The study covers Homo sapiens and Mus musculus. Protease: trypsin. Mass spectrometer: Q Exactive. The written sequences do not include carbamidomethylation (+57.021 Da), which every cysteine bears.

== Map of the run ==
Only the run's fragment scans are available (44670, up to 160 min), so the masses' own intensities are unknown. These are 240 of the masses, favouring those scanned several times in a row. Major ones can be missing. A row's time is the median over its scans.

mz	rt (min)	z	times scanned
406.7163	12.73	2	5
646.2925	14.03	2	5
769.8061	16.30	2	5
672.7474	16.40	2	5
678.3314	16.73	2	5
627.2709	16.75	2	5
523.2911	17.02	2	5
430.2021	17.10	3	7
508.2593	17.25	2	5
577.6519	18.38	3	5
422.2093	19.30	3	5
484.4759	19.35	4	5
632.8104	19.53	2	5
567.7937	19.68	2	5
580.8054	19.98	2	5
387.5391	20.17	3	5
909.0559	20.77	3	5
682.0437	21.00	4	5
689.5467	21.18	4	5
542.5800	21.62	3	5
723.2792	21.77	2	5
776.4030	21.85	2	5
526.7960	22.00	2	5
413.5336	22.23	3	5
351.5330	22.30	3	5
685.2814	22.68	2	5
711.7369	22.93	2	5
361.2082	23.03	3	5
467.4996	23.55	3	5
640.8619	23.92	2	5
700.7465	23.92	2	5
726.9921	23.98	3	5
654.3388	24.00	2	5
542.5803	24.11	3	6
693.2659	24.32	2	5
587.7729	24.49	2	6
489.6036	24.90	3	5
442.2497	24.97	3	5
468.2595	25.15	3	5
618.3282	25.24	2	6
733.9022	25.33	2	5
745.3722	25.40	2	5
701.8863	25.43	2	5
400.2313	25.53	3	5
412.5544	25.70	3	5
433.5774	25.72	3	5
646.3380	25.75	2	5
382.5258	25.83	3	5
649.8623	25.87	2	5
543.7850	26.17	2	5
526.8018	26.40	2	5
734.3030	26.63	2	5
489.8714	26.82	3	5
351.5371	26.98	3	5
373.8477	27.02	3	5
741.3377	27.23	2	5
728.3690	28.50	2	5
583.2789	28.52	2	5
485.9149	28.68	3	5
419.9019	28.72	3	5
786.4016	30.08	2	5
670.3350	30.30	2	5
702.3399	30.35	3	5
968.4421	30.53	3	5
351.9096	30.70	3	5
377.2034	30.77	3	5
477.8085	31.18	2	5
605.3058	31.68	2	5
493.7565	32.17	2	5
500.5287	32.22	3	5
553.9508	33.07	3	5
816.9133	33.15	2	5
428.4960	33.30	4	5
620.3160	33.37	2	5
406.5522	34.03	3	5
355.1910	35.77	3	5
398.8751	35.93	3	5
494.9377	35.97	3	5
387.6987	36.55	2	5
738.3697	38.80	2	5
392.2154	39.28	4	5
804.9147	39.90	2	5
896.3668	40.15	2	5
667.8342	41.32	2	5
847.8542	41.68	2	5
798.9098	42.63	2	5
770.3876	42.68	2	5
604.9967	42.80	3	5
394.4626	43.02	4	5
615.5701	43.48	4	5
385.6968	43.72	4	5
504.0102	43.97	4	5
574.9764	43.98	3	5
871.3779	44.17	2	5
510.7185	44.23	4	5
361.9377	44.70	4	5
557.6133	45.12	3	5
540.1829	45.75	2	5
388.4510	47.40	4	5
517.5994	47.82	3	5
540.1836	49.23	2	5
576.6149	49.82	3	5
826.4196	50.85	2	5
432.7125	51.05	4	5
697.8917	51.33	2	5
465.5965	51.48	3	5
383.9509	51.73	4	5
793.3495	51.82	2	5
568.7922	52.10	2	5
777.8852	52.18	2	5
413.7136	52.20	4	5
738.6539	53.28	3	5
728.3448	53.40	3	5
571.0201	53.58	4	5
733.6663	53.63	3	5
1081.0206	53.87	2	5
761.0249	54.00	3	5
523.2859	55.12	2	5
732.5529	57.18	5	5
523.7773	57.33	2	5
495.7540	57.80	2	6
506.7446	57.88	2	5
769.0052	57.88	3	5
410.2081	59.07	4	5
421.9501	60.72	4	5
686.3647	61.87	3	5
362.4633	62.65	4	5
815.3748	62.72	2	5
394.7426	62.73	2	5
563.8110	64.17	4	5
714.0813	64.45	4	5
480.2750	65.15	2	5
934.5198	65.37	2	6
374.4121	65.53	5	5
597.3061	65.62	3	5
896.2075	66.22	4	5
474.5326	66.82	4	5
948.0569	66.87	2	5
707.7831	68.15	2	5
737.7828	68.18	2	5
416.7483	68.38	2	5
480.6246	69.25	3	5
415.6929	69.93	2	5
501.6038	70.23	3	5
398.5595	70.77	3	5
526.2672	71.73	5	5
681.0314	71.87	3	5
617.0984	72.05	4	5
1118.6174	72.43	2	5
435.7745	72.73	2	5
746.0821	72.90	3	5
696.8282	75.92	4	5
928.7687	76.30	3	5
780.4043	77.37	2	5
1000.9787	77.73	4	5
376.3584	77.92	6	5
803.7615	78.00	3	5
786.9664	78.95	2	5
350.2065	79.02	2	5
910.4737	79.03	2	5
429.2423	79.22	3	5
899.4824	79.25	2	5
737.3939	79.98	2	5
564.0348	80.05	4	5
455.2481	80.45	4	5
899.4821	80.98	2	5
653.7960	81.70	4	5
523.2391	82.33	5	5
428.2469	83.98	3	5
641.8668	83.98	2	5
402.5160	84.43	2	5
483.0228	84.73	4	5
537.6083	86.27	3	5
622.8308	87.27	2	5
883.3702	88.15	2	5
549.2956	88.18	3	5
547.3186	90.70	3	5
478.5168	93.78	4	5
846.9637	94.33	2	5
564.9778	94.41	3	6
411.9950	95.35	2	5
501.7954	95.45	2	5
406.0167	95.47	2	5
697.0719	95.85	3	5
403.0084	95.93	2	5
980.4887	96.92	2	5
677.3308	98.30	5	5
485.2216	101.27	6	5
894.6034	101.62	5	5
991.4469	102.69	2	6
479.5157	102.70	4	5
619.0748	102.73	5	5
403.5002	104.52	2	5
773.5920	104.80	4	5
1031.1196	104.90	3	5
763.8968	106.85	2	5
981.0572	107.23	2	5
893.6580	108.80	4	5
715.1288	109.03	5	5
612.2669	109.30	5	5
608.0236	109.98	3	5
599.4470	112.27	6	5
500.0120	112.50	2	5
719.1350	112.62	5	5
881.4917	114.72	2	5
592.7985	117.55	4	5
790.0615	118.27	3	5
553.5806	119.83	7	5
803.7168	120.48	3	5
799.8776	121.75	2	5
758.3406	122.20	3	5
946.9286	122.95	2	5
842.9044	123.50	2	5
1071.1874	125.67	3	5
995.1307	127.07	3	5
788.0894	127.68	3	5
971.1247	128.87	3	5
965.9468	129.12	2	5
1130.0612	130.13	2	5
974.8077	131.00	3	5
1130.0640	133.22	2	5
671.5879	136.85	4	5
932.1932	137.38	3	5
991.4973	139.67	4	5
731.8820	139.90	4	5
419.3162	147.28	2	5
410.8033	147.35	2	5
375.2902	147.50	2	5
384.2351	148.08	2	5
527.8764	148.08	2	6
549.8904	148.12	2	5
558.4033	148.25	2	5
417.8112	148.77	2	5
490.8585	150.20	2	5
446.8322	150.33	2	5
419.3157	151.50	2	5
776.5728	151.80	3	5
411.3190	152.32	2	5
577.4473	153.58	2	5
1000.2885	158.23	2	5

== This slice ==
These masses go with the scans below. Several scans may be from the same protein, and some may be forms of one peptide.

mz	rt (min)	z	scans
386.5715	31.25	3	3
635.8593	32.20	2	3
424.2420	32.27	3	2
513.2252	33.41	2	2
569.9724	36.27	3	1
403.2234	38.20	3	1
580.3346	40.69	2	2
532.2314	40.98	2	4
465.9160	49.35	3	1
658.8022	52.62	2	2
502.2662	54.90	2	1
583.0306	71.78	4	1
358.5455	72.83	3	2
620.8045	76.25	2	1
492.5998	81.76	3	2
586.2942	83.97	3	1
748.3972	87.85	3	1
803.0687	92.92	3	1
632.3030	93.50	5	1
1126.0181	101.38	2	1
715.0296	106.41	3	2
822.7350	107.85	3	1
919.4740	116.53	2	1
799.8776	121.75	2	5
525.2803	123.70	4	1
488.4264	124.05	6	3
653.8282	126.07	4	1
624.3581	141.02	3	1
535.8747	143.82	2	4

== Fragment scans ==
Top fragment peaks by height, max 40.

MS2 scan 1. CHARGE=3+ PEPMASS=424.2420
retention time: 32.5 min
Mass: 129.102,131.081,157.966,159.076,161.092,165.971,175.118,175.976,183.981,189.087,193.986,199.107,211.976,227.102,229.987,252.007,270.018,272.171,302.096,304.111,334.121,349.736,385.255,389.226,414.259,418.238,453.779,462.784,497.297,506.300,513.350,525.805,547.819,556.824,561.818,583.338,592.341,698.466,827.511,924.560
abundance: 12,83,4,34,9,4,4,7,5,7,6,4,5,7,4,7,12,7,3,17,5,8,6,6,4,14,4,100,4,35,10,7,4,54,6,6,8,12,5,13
Peak assignments:
175.118 y1 +R
272.171 y2 +P
385.255 y3 +L
513.350 y4 +K
698.466 y6 +GK
349.736 y6++
827.511 y7 +E
414.259 y7++
924.560 y8 +P
462.784 y8++
506.300 y9++ +S
556.824 y10++ +T
592.341 y11++ +A
159.076 b2 +SA
453.779 y8-H2O++
497.297 y9-H2O++
547.819 y10-H2O++
583.338 y11-H2O++
131.081 a2
418.238 precursor-H2O+++
161.092 int. TS-CO
189.087 int. TS
199.107 int. PE-CO
227.102 int. PE
Best match: SATSPEGKKLPR
Reliability: near certain, 99%
Source protein: Elongation factor 2 (EEF2, P13639)

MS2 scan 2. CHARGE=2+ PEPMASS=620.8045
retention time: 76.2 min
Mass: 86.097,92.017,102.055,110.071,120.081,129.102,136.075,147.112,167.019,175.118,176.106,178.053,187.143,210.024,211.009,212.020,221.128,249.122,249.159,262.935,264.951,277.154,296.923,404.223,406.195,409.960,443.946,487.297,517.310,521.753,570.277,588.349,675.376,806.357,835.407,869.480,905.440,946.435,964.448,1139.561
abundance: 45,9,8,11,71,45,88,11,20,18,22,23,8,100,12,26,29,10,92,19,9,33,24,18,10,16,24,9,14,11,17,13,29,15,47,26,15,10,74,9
Peak assignments:
175.118 y1 +R
404.223 y3 +TQ
517.310 y4 +L
588.349 y5 +A
675.376 y6 +S
835.407 y7 +C
964.448 y8 +E
277.154 b2 +YL
406.195 b3 +E
946.435 y8-H2O
249.159 a2
86.097 imm L/I
102.055 imm E
136.075 imm Y
Best match: YLECSALTQR
Reliability: near certain, 99%
Source protein: Ras-related C3 botulinum toxin substrate 1 (RAC1, P63000) (or a close relative)

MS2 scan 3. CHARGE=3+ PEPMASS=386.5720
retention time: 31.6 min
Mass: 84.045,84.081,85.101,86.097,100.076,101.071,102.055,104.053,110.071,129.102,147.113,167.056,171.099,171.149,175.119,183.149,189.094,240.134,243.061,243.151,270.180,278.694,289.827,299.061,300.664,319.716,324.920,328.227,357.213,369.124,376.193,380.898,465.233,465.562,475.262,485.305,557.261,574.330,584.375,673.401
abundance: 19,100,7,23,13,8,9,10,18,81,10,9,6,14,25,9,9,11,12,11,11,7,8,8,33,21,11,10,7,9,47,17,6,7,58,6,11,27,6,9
Peak assignments:
175.119 y1 +R
376.193 y3 +SN
475.262 y4 +V
574.330 y5 +V
673.401 y6 +V
357.213 b3 +KVE
485.305 b4 +K
584.375 b5 +V
380.898 precursor-NH3+++
84.045 imm E-H2O
84.081 imm K-NH3
102.055 imm E
Best match: KVEKVVVSNR
Reliability: near certain, 99%
Source protein: Heat shock protein HSP 90-alpha (HSP90AA1, P07900)

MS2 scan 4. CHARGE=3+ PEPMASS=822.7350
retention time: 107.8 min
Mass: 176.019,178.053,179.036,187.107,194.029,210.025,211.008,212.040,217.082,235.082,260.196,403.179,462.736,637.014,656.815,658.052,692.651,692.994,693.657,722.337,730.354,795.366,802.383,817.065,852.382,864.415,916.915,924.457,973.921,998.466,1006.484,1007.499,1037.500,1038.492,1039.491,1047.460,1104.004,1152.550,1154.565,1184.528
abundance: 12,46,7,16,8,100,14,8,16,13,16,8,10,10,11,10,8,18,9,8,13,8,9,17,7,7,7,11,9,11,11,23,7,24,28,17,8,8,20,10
Peak assignments:
260.196 y2 +LK
1007.499 y8
1154.565 y9 +F
235.082 b2 +HN[-17.0265]
998.466 b10
1184.528 b12 +GE
656.815 b13++ +K
730.354 b14++ +F
852.382 b16++ +ED
973.921 b18++ +EN
1047.460 b19++ +F
1104.004 b20++ +I
817.065 precursor-NH3+++
Best match: HN[-17.0265]GTGGKSIYGEKFEDENFILK
Reliability: toss-up, 40%
Source protein: Peptidyl-prolyl cis-trans isomerase A (PPIA, P62937), if the peptide is right

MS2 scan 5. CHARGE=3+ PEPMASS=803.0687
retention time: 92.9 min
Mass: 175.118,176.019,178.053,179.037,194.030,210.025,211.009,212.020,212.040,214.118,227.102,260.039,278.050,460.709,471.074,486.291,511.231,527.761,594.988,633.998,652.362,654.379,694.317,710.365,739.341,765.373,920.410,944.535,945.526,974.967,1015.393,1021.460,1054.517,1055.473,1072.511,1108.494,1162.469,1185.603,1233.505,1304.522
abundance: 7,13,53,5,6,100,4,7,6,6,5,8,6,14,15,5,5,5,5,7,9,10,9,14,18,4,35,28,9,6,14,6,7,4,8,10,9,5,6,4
Peak assignments:
694.317 y7
920.410 y9 +PE
460.709 y9++
1021.460 y10 +T
511.231 y10++
1108.494 y11 +S
1072.511 b11
1185.603 b12 +I
1054.517 b11-H2O
527.761 b11-H2O++
Best match: ENAGAAEKSITILSTPEGTSAACK via the M+1 peak
Reliability: very likely, 90%
Source protein: Insulin-like growth factor 2 mRNA-binding protein 3 (IGF2BP3, O00425)

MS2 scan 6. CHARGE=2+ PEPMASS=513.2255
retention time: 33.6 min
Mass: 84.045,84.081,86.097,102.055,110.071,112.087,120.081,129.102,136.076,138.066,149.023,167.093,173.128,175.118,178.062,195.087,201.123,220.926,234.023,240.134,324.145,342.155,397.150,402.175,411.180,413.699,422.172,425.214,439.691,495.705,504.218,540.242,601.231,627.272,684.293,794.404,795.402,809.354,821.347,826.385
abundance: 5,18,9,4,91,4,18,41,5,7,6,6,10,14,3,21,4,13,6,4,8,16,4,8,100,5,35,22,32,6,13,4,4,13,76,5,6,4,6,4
Peak assignments:
175.118 y1 +R
425.214 y3 +YS
540.242 y4 +D
627.272 y5 +S
684.293 y6 +G
821.347 y7 +H
411.180 y7++
439.691 y8++ +G
342.155 b3 +FGH
601.231 b6 +GSD
402.175 y7-H2O++
324.145 b3-H2O
504.218 precursor-H2O++
167.093 int. GH-CO
195.087 int. GH
110.071 imm H
112.087 imm R-NH3
120.081 imm F
136.076 imm Y
Best match: FGHGSDYSR
Reliability: near certain, 99%
Source protein: SAFB-like transcription modulator (SLTM, Q9NWH9)

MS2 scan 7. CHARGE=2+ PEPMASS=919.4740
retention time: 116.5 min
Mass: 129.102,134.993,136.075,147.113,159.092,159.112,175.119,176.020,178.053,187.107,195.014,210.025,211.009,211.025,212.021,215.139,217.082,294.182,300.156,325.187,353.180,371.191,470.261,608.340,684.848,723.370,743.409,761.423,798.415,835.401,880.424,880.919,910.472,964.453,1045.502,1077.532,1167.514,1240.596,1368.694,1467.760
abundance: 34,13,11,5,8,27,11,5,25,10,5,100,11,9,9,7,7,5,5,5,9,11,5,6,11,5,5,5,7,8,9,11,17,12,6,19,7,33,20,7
Against scan 2, the neutral mass is about 597.34 Da heavier. Shared peaks include that scan's y1, y7 and y8.
Peak assignments:
175.119 y1 +R
835.401 y7
964.453 y8 +E
1077.532 y9 +L
1240.596 y10 +Y
1368.694 y11 +K
684.848 y11++
1467.760 y12 +V
798.415 y14++ +GA
300.156 b3 +EIG
371.191 b4 +A
470.261 b5 +V
761.423 b7 +KY
353.180 b4-H2O
743.409 b7-H2O
215.139 a2
910.472 precursor-H2O++
136.075 imm Y
Best match: EIGAVKYLECSALTQR
Reliability: near certain, 99%
Source protein: Ras-related C3 botulinum toxin substrate 1 (RAC1, P63000)

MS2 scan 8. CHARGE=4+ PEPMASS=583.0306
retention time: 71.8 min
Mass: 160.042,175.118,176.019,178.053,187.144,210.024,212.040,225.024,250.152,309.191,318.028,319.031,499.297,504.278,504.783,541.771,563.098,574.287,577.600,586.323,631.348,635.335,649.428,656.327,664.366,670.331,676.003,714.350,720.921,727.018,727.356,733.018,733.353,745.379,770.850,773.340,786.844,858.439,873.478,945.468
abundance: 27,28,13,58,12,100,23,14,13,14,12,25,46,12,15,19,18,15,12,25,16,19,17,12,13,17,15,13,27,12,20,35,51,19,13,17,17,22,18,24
Peak assignments:
175.118 y1 +R
499.297 y4 +PIN
250.152 y4++
586.323 y5 +S
858.439 y8 +SNA
945.468 y9 +S
541.771 y10++ +H
656.327 y12++ +TQ
733.018 y22+++
773.340 b9
733.353 y22+++ isotope
Best match: MGDGRAGAGMITQHSSNASPINR via the M+1 peak
Reliability: very likely, 90%
Source protein: SAFB-like transcription modulator (SLTM, Q9NWH9)

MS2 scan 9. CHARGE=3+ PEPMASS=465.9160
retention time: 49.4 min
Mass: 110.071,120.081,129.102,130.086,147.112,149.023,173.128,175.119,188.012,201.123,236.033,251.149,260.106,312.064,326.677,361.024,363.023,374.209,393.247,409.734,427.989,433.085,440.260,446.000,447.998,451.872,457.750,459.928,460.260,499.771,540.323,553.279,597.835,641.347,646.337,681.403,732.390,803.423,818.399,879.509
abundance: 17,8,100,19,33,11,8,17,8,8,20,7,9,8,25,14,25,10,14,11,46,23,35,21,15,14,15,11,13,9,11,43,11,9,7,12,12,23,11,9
Peak assignments:
147.112 y1 +K
879.509 y8
440.260 y8++
540.323 y10++ +SL
597.835 y11++ +D
641.347 y12++ +S
129.102 y1-H2O
130.086 y1-NH3
201.123 y2-NH3
110.071 imm H
Best match: NSDSLPHRLSAAK
Reliability: very likely, 90%
Source protein: N-alpha-acetyltransferase 15, NatA auxiliary subunit (NAA15, Q9BXJ9)

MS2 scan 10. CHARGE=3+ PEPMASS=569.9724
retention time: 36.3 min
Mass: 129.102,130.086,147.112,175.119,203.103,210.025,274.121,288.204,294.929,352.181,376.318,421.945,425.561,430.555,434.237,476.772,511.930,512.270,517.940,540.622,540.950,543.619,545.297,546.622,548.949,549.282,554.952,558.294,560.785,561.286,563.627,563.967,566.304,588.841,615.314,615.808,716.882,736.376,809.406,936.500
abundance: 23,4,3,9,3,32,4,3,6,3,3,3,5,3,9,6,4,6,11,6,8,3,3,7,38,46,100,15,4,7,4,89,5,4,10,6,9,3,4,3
Peak assignments: none
Best match: unidentified

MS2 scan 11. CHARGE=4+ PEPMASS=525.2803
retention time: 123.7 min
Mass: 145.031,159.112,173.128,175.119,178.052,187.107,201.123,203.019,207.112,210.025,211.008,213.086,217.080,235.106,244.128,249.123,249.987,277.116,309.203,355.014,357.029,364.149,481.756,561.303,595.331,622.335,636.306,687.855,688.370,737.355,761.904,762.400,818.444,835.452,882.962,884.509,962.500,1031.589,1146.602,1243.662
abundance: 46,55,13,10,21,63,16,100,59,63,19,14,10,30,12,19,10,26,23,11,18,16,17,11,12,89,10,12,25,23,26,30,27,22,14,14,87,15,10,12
Peak assignments:
175.119 y1 +R
636.306 y5
737.355 y6 +T
962.500 y8 +PK
481.756 y8++
595.331 y10++ +KV
688.370 y12++ +AD
761.904 y13++ +F
818.444 y14++ +L
882.962 y15++ +E
187.107 b2 +VS
159.112 a2
364.149 int. SFE
762.400 y13++ isotope
Best match: VSFELFADKVPKTAENFR
Reliability: near certain, 99%
Source protein: Peptidyl-prolyl cis-trans isomerase A (PPIA, P62937)

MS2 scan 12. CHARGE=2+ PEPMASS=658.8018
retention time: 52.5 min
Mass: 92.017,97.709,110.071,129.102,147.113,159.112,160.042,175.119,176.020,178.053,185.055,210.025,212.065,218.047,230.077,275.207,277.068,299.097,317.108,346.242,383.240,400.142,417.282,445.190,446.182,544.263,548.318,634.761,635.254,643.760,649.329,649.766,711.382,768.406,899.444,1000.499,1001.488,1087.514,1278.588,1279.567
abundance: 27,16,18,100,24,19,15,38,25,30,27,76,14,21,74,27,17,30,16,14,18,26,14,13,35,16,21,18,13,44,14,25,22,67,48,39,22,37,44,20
Peak assignments:
147.113 y1 +K
275.207 y2 +K
346.242 y3 +A
417.282 y4 +A
548.318 y5 +M
711.382 y6 +Y
768.406 y7 +G
899.444 y8 +M
1000.499 y9 +T
1087.514 y10 +S
544.263 y10++
230.077 b2 +DN
317.108 b3 +S
129.102 y1-H2O
212.065 b2-H2O
299.097 b3-H2O
400.142 b4-H2O
Best match: DNSTMGYMAAKK
Reliability: near certain, 99%
Source protein: Heat shock protein HSP 90-alpha (HSP90AA1, P07900)

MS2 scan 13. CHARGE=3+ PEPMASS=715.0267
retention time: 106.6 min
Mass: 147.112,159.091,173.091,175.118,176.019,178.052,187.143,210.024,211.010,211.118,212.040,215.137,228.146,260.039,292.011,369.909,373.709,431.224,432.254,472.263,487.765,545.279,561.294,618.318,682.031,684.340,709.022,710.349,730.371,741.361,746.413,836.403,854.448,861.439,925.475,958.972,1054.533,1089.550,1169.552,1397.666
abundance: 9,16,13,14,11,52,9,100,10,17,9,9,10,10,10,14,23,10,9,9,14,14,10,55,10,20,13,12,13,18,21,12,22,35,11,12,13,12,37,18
Peak assignments:
175.118 y1 +R
432.254 y4 +VSA
561.294 y5 +E
618.318 y6 +G
746.413 y7 +K
373.709 y7++
861.439 y8 +D
431.224 y8++
487.765 y9++ +I
1089.550 y10 +D
545.279 y10++
730.371 y14++
836.403 y16++ +PD
228.146 b2 +AR
472.263 b4 +PF
684.340 b6 +PD
741.361 b7 +G
854.448 b8 +L
925.475 b9 +A
1054.533 b10 +E
1169.552 b11 +D
1397.666 b13 +ID
211.118 b2-NH3
709.022 precursor-H2O+++
Best match: ARPFPDGLAEDIDKGEVSAR
Reliability: very likely, 90%
Source protein: Elongation factor 2 (EEF2, P13639)

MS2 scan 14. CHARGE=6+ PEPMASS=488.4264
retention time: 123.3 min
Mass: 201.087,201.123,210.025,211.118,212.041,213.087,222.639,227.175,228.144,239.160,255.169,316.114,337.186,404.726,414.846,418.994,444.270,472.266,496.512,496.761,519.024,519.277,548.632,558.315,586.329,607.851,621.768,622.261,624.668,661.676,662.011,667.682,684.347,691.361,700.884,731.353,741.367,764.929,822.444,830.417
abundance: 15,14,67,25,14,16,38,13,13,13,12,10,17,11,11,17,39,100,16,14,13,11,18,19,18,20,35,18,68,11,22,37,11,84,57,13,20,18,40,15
Compared with scan 13, this peptide measures about 782.46 Da heavier. The peaks in common include that scan's b2, b4, b6 and b7. Moved by the same mass, divided by the ion's charge: scan 13's y7++ to 764.929 (y13++ here), y8++ to 822.444 (y14++ here).
Peak assignments:
558.315 y9++
607.851 y10++ +V
700.884 y12++ +GE
764.929 y13++ +K
822.444 y14++ +D
548.632 y14+++
586.329 y15+++ +I
624.668 y16+++ +D
667.682 y17+++ +E
691.361 y18+++ +A
228.144 b2 +AR
472.266 b4 +PF
684.347 b6 +PD
741.367 b7 +G
211.118 b2-NH3
444.270 a4
201.087 int. AE
213.087 int. PD
316.114 int. AED
Best match: ARPFPDGLAEDIDKGEVSARQELKQR
Reliability: near certain, 99%
Source protein: Elongation factor 2 (EEF2, P13639)

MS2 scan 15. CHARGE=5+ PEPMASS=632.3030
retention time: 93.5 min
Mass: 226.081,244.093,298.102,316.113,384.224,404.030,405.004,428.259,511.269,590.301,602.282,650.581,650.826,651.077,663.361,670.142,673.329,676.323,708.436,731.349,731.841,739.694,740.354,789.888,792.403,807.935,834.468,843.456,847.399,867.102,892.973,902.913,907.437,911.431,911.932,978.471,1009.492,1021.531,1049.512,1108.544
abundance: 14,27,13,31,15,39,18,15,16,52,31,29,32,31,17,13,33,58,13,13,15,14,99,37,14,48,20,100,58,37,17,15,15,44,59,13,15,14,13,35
Peak assignments: none
Best match: not identified

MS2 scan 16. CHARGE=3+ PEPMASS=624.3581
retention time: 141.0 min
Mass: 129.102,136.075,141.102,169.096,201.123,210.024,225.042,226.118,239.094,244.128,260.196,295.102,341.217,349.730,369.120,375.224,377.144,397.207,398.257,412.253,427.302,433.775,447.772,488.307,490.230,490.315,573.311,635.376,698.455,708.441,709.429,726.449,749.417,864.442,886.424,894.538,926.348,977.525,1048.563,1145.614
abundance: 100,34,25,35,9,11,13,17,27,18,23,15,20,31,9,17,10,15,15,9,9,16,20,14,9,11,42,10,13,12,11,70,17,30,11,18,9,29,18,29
Peak assignments:
260.196 y2 +KL
375.224 y3 +D
488.307 y4 +L
635.376 y5 +F
749.417 y6 +N
864.442 y7 +D
977.525 y8 +L
1048.563 y9 +A
1145.614 y10 +P
573.311 y10++
427.302 b4
726.449 b7 +EGI
412.253 b8++ +P
894.538 b9 +A
447.772 b9++
169.096 b2-NH3
141.102 b3-H2O++
708.441 b7-H2O
709.429 b7-NH3
698.455 a7
244.128 int. DK
377.144 int. DNF
397.207 int. EGIP
490.230 int. LDNF
Best match: KGLKEGIPALDNFLDKL
Reliability: near certain, 99%
Source protein: Elongation factor 2 (EEF2, P13639)

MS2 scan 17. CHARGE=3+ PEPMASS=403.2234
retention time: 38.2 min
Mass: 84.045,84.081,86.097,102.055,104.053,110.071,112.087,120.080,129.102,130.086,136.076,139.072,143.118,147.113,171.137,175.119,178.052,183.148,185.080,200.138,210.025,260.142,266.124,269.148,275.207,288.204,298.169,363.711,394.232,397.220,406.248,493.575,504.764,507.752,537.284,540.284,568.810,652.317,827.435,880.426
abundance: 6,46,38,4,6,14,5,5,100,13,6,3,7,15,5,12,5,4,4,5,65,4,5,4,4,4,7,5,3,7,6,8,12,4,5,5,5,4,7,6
Peak assignments:
147.113 y1 +K
275.207 y2 +K
406.248 y3 +M
537.284 y4 +M
269.148 y4++
652.317 y5 +D
880.426 y7 +VE
504.764 y8++ +K
568.810 y9++ +K
200.138 b2 +AK
129.102 y1-H2O
130.086 y1-NH3
397.220 precursor-H2O+++
84.045 imm E-H2O
84.081 imm K-NH3
102.055 imm E
104.053 imm M
Best match: AKKVEDMMKK
Reliability: near certain, 99%
Source protein: Elongation factor 2 (EEF2, P13639)

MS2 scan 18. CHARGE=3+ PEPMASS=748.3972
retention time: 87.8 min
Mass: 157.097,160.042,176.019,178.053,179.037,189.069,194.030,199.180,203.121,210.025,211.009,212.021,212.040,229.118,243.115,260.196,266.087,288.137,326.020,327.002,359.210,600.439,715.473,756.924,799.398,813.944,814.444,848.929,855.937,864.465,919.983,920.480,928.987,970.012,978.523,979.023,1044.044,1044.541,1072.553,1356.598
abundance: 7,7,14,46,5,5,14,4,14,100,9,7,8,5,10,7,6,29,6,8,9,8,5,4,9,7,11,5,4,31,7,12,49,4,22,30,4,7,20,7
Peak assignments:
260.196 y2 +IK
600.439 y5 +VKI
715.473 y6 +D
756.924 y13++
813.944 y14++ +N
864.465 y15++ +T
928.987 y16++ +E
978.523 y17++ +V
1044.044 y18++ +M
1072.553 y19++ +G
157.097 b2 +VG
288.137 b3 +M
919.983 y16-H2O++
920.480 y16-NH3++
970.012 y17-NH3++
814.444 y14++ isotope
979.023 y17++ isotope
1044.541 y18++ isotope
Best match: VGMVETNSQDRPVDDVKIIK
Reliability: toss-up, 50%
Alternative assignments: VGMVETNSQDRPVDDVKILK (toss-up, 50%)
The sequence fits with Ile and with Leu.
Source protein: Peptidyl-prolyl cis-trans isomerase-like 1 (PPIL1, Q9Y3C6)

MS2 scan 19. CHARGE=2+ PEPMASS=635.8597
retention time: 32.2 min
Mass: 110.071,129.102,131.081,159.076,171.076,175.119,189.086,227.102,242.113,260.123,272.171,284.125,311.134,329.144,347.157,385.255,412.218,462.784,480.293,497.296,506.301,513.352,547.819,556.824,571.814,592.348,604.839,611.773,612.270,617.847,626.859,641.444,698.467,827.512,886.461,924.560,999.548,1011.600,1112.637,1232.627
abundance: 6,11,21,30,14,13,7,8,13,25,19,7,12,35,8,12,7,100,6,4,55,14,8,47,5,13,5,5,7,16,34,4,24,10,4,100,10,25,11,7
The same neutral mass as scan 1, in a different charge state and at about the same time. The peaks in common include that scan's y4, y6, y7, y8, y8++, y9++, y10++ and y11++.
Peak assignments:
175.119 y1 +R
272.171 y2 +P
385.255 y3 +L
513.352 y4 +K
641.444 y5 +K
698.467 y6 +G
827.512 y7 +E
924.560 y8 +P
462.784 y8++
1011.600 y9 +S
506.301 y9++
1112.637 y10 +T
556.824 y10++
592.348 y11++ +A
159.076 b2 +SA
260.123 b3 +T
347.157 b4 +S
886.461 b9
999.548 b10 +L
497.296 y9-H2O++
547.819 y10-H2O++
242.113 b3-H2O
329.144 b4-H2O
131.081 a2
626.859 precursor-H2O++
171.076 int. TS-H2O
189.086 int. TS
227.102 int. PE
284.125 int. PEG
412.218 int. PEGK
Best match: SATSPEGKKLPR
Reliability: near certain, 99%
Source protein: Elongation factor 2 (EEF2, P13639)

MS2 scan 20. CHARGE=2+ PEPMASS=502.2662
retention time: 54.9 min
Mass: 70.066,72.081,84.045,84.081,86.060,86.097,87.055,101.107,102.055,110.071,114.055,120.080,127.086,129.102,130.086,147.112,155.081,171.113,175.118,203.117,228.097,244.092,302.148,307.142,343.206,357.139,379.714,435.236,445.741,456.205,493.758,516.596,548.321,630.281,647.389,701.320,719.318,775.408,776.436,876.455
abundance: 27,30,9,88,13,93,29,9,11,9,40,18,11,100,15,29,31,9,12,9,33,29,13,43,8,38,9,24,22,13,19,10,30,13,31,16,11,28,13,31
Peak assignments:
147.112 y1 +K
307.142 y2 +C
435.236 y3 +K
548.321 y4 +I
647.389 y5 +V
776.436 y6 +E
445.741 y7++ +N
114.055 b1 +[+42.0106]-A
228.097 b2 +N
357.139 b3 +E
456.205 b4 +V
129.102 y1-H2O
130.086 y1-NH3
379.714 y6-H2O++
86.060 a1
244.092 int. NE
72.081 imm V
84.045 imm E-H2O
84.081 imm K-NH3
86.097 imm L/I
87.055 imm N
101.107 imm K
102.055 imm E
Best match: [+42.0106]-ANEVIKCK
Reliability: near certain, 99%
Source protein: Alcohol dehydrogenase class-3 (ADH5, P11766)

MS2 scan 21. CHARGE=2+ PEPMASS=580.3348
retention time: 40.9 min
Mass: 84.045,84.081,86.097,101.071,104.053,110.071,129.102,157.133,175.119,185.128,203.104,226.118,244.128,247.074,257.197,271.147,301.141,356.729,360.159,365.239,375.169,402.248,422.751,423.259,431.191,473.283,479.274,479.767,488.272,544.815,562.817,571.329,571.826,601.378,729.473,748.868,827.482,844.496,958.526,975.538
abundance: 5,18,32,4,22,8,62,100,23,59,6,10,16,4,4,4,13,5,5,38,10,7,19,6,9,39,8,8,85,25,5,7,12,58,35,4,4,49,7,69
Peak assignments:
175.119 y1 +R
402.248 y3 +NI
473.283 y4 +A
601.378 y5 +K
729.473 y6 +K
365.239 y6++
844.496 y7 +D
422.751 y7++
975.538 y8 +M
488.272 y8++
544.815 y9++ +I
185.128 b2 +AI
431.191 b4 +MD
356.729 y6-NH3++
271.147 b5-H2O++
157.133 a2
571.329 precursor-H2O++
571.826 precursor-NH3++
244.128 int. DK
247.074 int. MD
257.197 int. KK
360.159 int. IMD
375.169 int. MDK
84.081 imm K-NH3
86.097 imm L/I
104.053 imm M
Best match: AIMDKKANIR
Reliability: near certain, 99%
Source protein: Elongation factor 2 (EEF2, P13639)

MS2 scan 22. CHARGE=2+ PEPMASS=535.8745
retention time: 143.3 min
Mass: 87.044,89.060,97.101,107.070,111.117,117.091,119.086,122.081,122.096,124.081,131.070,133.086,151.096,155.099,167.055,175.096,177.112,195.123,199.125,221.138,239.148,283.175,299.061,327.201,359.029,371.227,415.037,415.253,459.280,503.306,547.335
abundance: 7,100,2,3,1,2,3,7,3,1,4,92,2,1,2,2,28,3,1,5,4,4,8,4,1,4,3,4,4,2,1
Peak assignments: none
Best match: no reliable match

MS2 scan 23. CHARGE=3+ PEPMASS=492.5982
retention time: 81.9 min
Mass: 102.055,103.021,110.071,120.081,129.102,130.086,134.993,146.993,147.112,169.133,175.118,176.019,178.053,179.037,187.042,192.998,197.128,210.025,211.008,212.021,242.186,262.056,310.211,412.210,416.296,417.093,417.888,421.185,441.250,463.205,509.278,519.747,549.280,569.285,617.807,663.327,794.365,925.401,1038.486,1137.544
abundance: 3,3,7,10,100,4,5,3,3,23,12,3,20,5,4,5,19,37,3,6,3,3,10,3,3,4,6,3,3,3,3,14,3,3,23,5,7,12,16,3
Peak assignments:
175.118 y1 +R
421.185 y3 +MD
549.280 y4 +K
663.327 y5 +N
794.365 y6 +M
925.401 y7 +M
463.205 y7++
1038.486 y8 +L
519.747 y8++
569.285 y9++ +V
617.807 y10++ +P
412.210 y10+++
242.186 b2 +IK
310.211 int. PVL
441.250 int. PVLM
Best match: IKPVLMMNKMDR
Reliability: very likely, 90%
Source protein: Elongation factor 2 (EEF2, P13639)

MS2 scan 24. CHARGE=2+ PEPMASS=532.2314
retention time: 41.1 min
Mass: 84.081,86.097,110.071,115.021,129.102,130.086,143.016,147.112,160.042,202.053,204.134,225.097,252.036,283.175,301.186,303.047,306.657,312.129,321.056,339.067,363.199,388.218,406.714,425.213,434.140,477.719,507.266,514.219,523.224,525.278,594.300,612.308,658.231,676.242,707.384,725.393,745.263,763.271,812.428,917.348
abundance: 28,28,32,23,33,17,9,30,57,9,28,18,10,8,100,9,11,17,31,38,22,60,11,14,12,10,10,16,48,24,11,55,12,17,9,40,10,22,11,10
Peak assignments:
147.112 y1 +K
204.134 y2 +G
301.186 y3 +P
763.271 b6
917.348 b8 +PG
129.102 y1-H2O
130.086 y1-NH3
283.175 y3-H2O
745.263 b6-H2O
523.224 precursor-H2O++
84.081 imm K-NH3
86.097 imm L/I
Best match: [+42.0106]-M[+15.9949]NCLEGPGK
Reliability: very likely, 90%
Source protein: Protein PAT1 homolog 2 (PATL2, C9JE40)

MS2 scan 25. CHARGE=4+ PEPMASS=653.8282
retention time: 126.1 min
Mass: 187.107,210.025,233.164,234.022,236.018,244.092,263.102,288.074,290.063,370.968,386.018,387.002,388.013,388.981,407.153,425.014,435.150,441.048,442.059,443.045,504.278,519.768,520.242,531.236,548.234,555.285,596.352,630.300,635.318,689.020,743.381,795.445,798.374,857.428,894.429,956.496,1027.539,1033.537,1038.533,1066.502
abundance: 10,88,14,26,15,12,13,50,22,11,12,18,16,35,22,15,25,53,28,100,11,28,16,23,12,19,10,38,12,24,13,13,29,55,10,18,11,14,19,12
Peak assignments:
531.236 y4
630.300 y5 +V
743.381 y6 +I
857.428 y7 +N
956.496 y8 +V
1027.539 y9 +A
689.020 y18+++
435.150 b4
548.234 b5 +L
407.153 a4
520.242 a5
596.352 int. PTRLQ
Best match: N[+0.9840]GDFLPTRLQAQQDAVNIVCHSK
Reliability: very likely, 85%
Source protein: 26S proteasome non-ATPase regulatory subunit 4 (PSMD4, P55036)

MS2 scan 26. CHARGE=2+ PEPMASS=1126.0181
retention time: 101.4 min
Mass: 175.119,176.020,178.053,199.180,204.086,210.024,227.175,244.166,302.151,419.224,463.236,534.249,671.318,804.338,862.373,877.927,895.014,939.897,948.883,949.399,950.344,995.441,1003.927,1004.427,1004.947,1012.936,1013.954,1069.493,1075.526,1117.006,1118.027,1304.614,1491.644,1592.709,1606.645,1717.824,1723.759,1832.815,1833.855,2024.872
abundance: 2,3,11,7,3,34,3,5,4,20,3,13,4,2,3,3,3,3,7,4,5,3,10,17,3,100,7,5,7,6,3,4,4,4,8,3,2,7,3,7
Peak assignments:
419.224 y5
534.249 y6 +N[+0.9840]
671.318 y7 +H
1075.526 y10 +FTR
1304.614 y13 +GGD
1592.709 y15 +CQ
1723.759 y16 +M
862.373 y16++
2024.872 y19 +PGF
1012.936 y19++
1069.493 y20++ +I
227.175 b2 +II
1717.824 b15
1832.815 b16 +N[+0.9840]
1003.927 y19-H2O++
1004.427 y19-NH3++
199.180 a2
1117.006 precursor-H2O++
302.151 int. PGF
Best match: IIPGFMCQGGDFTRHN[+0.9840]GTGGK
Reliability: very likely, 90%
Source protein: Peptidyl-prolyl cis-trans isomerase A (PPIA, P62937)

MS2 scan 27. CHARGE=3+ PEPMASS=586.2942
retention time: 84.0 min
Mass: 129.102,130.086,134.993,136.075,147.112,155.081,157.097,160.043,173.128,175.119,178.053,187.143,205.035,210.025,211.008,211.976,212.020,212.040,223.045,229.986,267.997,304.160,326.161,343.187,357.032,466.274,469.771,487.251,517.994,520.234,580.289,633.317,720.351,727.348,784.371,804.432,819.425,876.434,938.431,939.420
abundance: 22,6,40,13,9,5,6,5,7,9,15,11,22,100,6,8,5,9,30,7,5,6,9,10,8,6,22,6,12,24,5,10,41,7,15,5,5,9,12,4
Peak assignments:
175.119 y1 +R
304.160 y2 +E
520.234 y4 +SE
633.317 y5 +I
720.351 y6 +S
819.425 y7 +V
876.434 y8 +G
487.251 y9++ +P
343.187 b2 +WR
727.348 b6
784.371 b7 +G
326.161 b2-NH3
Best match: WRPGTEGPGVSISEER
Reliability: near certain, 99%
Source protein: Probable ATP-dependent RNA helicase DHX35 (DHX35, Q9H5Z1)

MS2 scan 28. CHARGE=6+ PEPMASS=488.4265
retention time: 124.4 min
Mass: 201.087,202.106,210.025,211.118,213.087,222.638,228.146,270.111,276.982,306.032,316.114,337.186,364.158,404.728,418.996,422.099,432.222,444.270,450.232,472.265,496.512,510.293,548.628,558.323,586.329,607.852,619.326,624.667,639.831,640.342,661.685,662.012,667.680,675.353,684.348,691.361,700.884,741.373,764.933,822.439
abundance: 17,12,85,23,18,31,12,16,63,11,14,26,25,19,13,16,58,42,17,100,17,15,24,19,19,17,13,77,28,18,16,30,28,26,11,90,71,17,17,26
Same precursor as scan 14. The peaks in common include that scan's y12++, y13++, y14++, y14+++, y15+++, y16+++, y17+++ and y18+++.
Peak assignments:
558.323 y9++
607.852 y10++ +V
700.884 y12++ +GE
764.933 y13++ +K
510.293 y13+++
822.439 y14++ +D
548.628 y14+++
586.329 y15+++ +I
624.667 y16+++ +D
667.680 y17+++ +E
691.361 y18+++ +A
228.146 b2 +AR
472.265 b4 +PF
684.348 b6 +PD
741.373 b7 +G
211.118 b2-NH3
444.270 a4
201.087 int. AE
213.087 int. PD
316.114 int. AED
Best match: ARPFPDGLAEDIDKGEVSARQELKQR
Reliability: near certain, 99%
Source protein: Elongation factor 2 (EEF2, P13639)

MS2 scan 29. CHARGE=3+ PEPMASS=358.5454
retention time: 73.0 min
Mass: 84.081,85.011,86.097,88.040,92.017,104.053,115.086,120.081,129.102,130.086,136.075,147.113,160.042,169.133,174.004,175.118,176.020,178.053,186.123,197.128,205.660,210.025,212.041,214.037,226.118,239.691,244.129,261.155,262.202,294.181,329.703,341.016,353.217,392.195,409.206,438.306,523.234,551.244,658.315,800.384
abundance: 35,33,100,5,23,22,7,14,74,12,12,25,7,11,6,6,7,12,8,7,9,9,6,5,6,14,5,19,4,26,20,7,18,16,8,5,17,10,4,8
Peak assignments:
147.113 y1 +K
261.155 y2 +N
392.195 y3 +M
523.234 y4 +M
438.306 b4
129.102 y1-H2O
130.086 y1-NH3
244.129 y2-NH3
84.081 imm K-NH3
86.097 imm L/I
104.053 imm M
Best match: IKPVLMMNK
Reliability: near certain, 99%
Source protein: Elongation factor 2 (EEF2, P13639)

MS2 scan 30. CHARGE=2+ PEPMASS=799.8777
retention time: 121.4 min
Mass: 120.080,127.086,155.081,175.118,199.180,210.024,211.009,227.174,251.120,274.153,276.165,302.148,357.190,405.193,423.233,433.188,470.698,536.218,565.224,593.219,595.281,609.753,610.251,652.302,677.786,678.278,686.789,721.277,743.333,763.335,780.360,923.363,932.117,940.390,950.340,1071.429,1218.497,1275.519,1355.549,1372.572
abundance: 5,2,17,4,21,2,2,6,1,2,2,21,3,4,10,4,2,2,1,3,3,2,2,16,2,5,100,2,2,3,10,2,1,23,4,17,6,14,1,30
Against scan 26, the neutral mass is about 652.28 Da lighter. The peaks in common include that scan's b2. Moved by the same mass, divided by the ion's charge: scan 26's y19 to 1372.572 (y12 here), y19++ to 686.789 (y12++ here).
Peak assignments:
175.118 y1 +R
276.165 y2 +T
423.233 y3 +F
595.281 y5 +GD
652.302 y6 +G
780.360 y7 +Q
940.390 y8 +C
470.698 y8++
1071.429 y9 +M
536.218 y9++
1218.497 y10 +F
609.753 y10++
1275.519 y11 +G
1372.572 y12 +P
686.789 y12++
743.333 y13++ +I
227.174 b2 +II
763.335 y7-NH3
923.363 y8-NH3
1355.549 y12-NH3
677.786 y12-H2O++
678.278 y12-NH3++
199.180 a2
127.086 int. PG-CO
155.081 int. PG
302.148 int. PGF
433.188 int. PGFM
593.219 int. PGFMC
721.277 int. PGFMCQ
120.080 imm F
610.251 y10++ isotope
Best match: IIPGFMCQGGDFTR
Reliability: near certain, 99%
Source protein: Peptidyl-prolyl cis-trans isomerase A (PPIA, P62937) (or a close relative)

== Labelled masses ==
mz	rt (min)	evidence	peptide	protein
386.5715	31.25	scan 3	KVEKVVVSNR	HSP90AA1
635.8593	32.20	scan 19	SATSPEGKKLPR	EEF2
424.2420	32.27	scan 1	SATSPEGKKLPR	EEF2
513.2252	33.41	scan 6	FGHGSDYSR	SLTM
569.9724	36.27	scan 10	unknown	-
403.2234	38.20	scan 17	AKKVEDMMKK	EEF2
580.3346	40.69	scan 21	AIMDKKANIR	EEF2
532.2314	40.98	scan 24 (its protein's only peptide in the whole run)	[+42.0106]-M[+15.9949]NCLEGPGK	PATL2 (rests on one peptide)
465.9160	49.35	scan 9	NSDSLPHRLSAAK	NAA15
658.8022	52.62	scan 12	DNSTMGYMAAKK	HSP90AA1
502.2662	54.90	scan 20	[+42.0106]-ANEVIKCK	ADH5
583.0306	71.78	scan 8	MGDGRAGAGMITQHSSNASPINR via the M+1 peak	SLTM
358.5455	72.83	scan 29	IKPVLMMNK	EEF2
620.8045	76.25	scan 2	YLECSALTQR	RAC1 (or a close relative)
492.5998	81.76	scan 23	IKPVLMMNKMDR	EEF2
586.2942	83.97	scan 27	WRPGTEGPGVSISEER	DHX35
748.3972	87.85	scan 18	VGMVETNSQDRPVDDVKIIK (I or L uncertain)	PPIL1
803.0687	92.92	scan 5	ENAGAAEKSITILSTPEGTSAACK via the M+1 peak	IGF2BP3
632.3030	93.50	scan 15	unknown	-
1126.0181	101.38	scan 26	IIPGFMCQGGDFTRHN[+0.9840]GTGGK	PPIA
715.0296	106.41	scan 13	ARPFPDGLAEDIDKGEVSAR	EEF2
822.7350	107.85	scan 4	HN[-17.0265]GTGGKSIYGEKFEDENFILK (only a guess)	PPIA, if the peptide is right
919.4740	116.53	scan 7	EIGAVKYLECSALTQR	RAC1
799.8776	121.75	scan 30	IIPGFMCQGGDFTR	PPIA (or a close relative)
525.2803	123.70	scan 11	VSFELFADKVPKTAENFR	PPIA
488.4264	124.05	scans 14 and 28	ARPFPDGLAEDIDKGEVSARQELKQR	EEF2
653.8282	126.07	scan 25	N[+0.9840]GDFLPTRLQAQQDAVNIVCHSK	PSMD4
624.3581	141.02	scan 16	KGLKEGIPALDNFLDKL	EEF2
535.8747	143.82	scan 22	probably a PEG-type polymer or detergent, one of a series 44.026 Da apart in neutral mass	-

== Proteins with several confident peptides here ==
- Scans 1, 13, 14, 16, 17, 19, 21, 23, 28 and 29: 8 peptides of Elongation factor 2 (EEF2, P13639). These scans cover residues 11-20, 151-162, 250-259, 276-287, 606-631 and 842-858 of its 858 residues.
- Scans 2 and 7: 2 peptides of Ras-related C3 botulinum toxin substrate 1 (RAC1, P63000). These scans cover residues 148-163 of its 192 residues. 1 of the peptides could also come from a close relative.
- Scans 3 and 12: 2 peptides of Heat shock protein HSP 90-alpha (HSP90AA1, P07900). These scans cover residues 582-591 and 621-632 of its 732 residues.
- Scans 6 and 8: 2 peptides of SAFB-like transcription modulator (SLTM, Q9NWH9). These scans cover residues 755-763 and 984-1006 of its 1034 residues.
- Scans 11, 26 and 30: 3 peptides of Peptidyl-prolyl cis-trans isomerase A (PPIA, P62937). These scans cover residues 20-37 and 56-76 of its 165 residues. 1 of the peptides could also come from a close relative. Scan 4 may belong here too.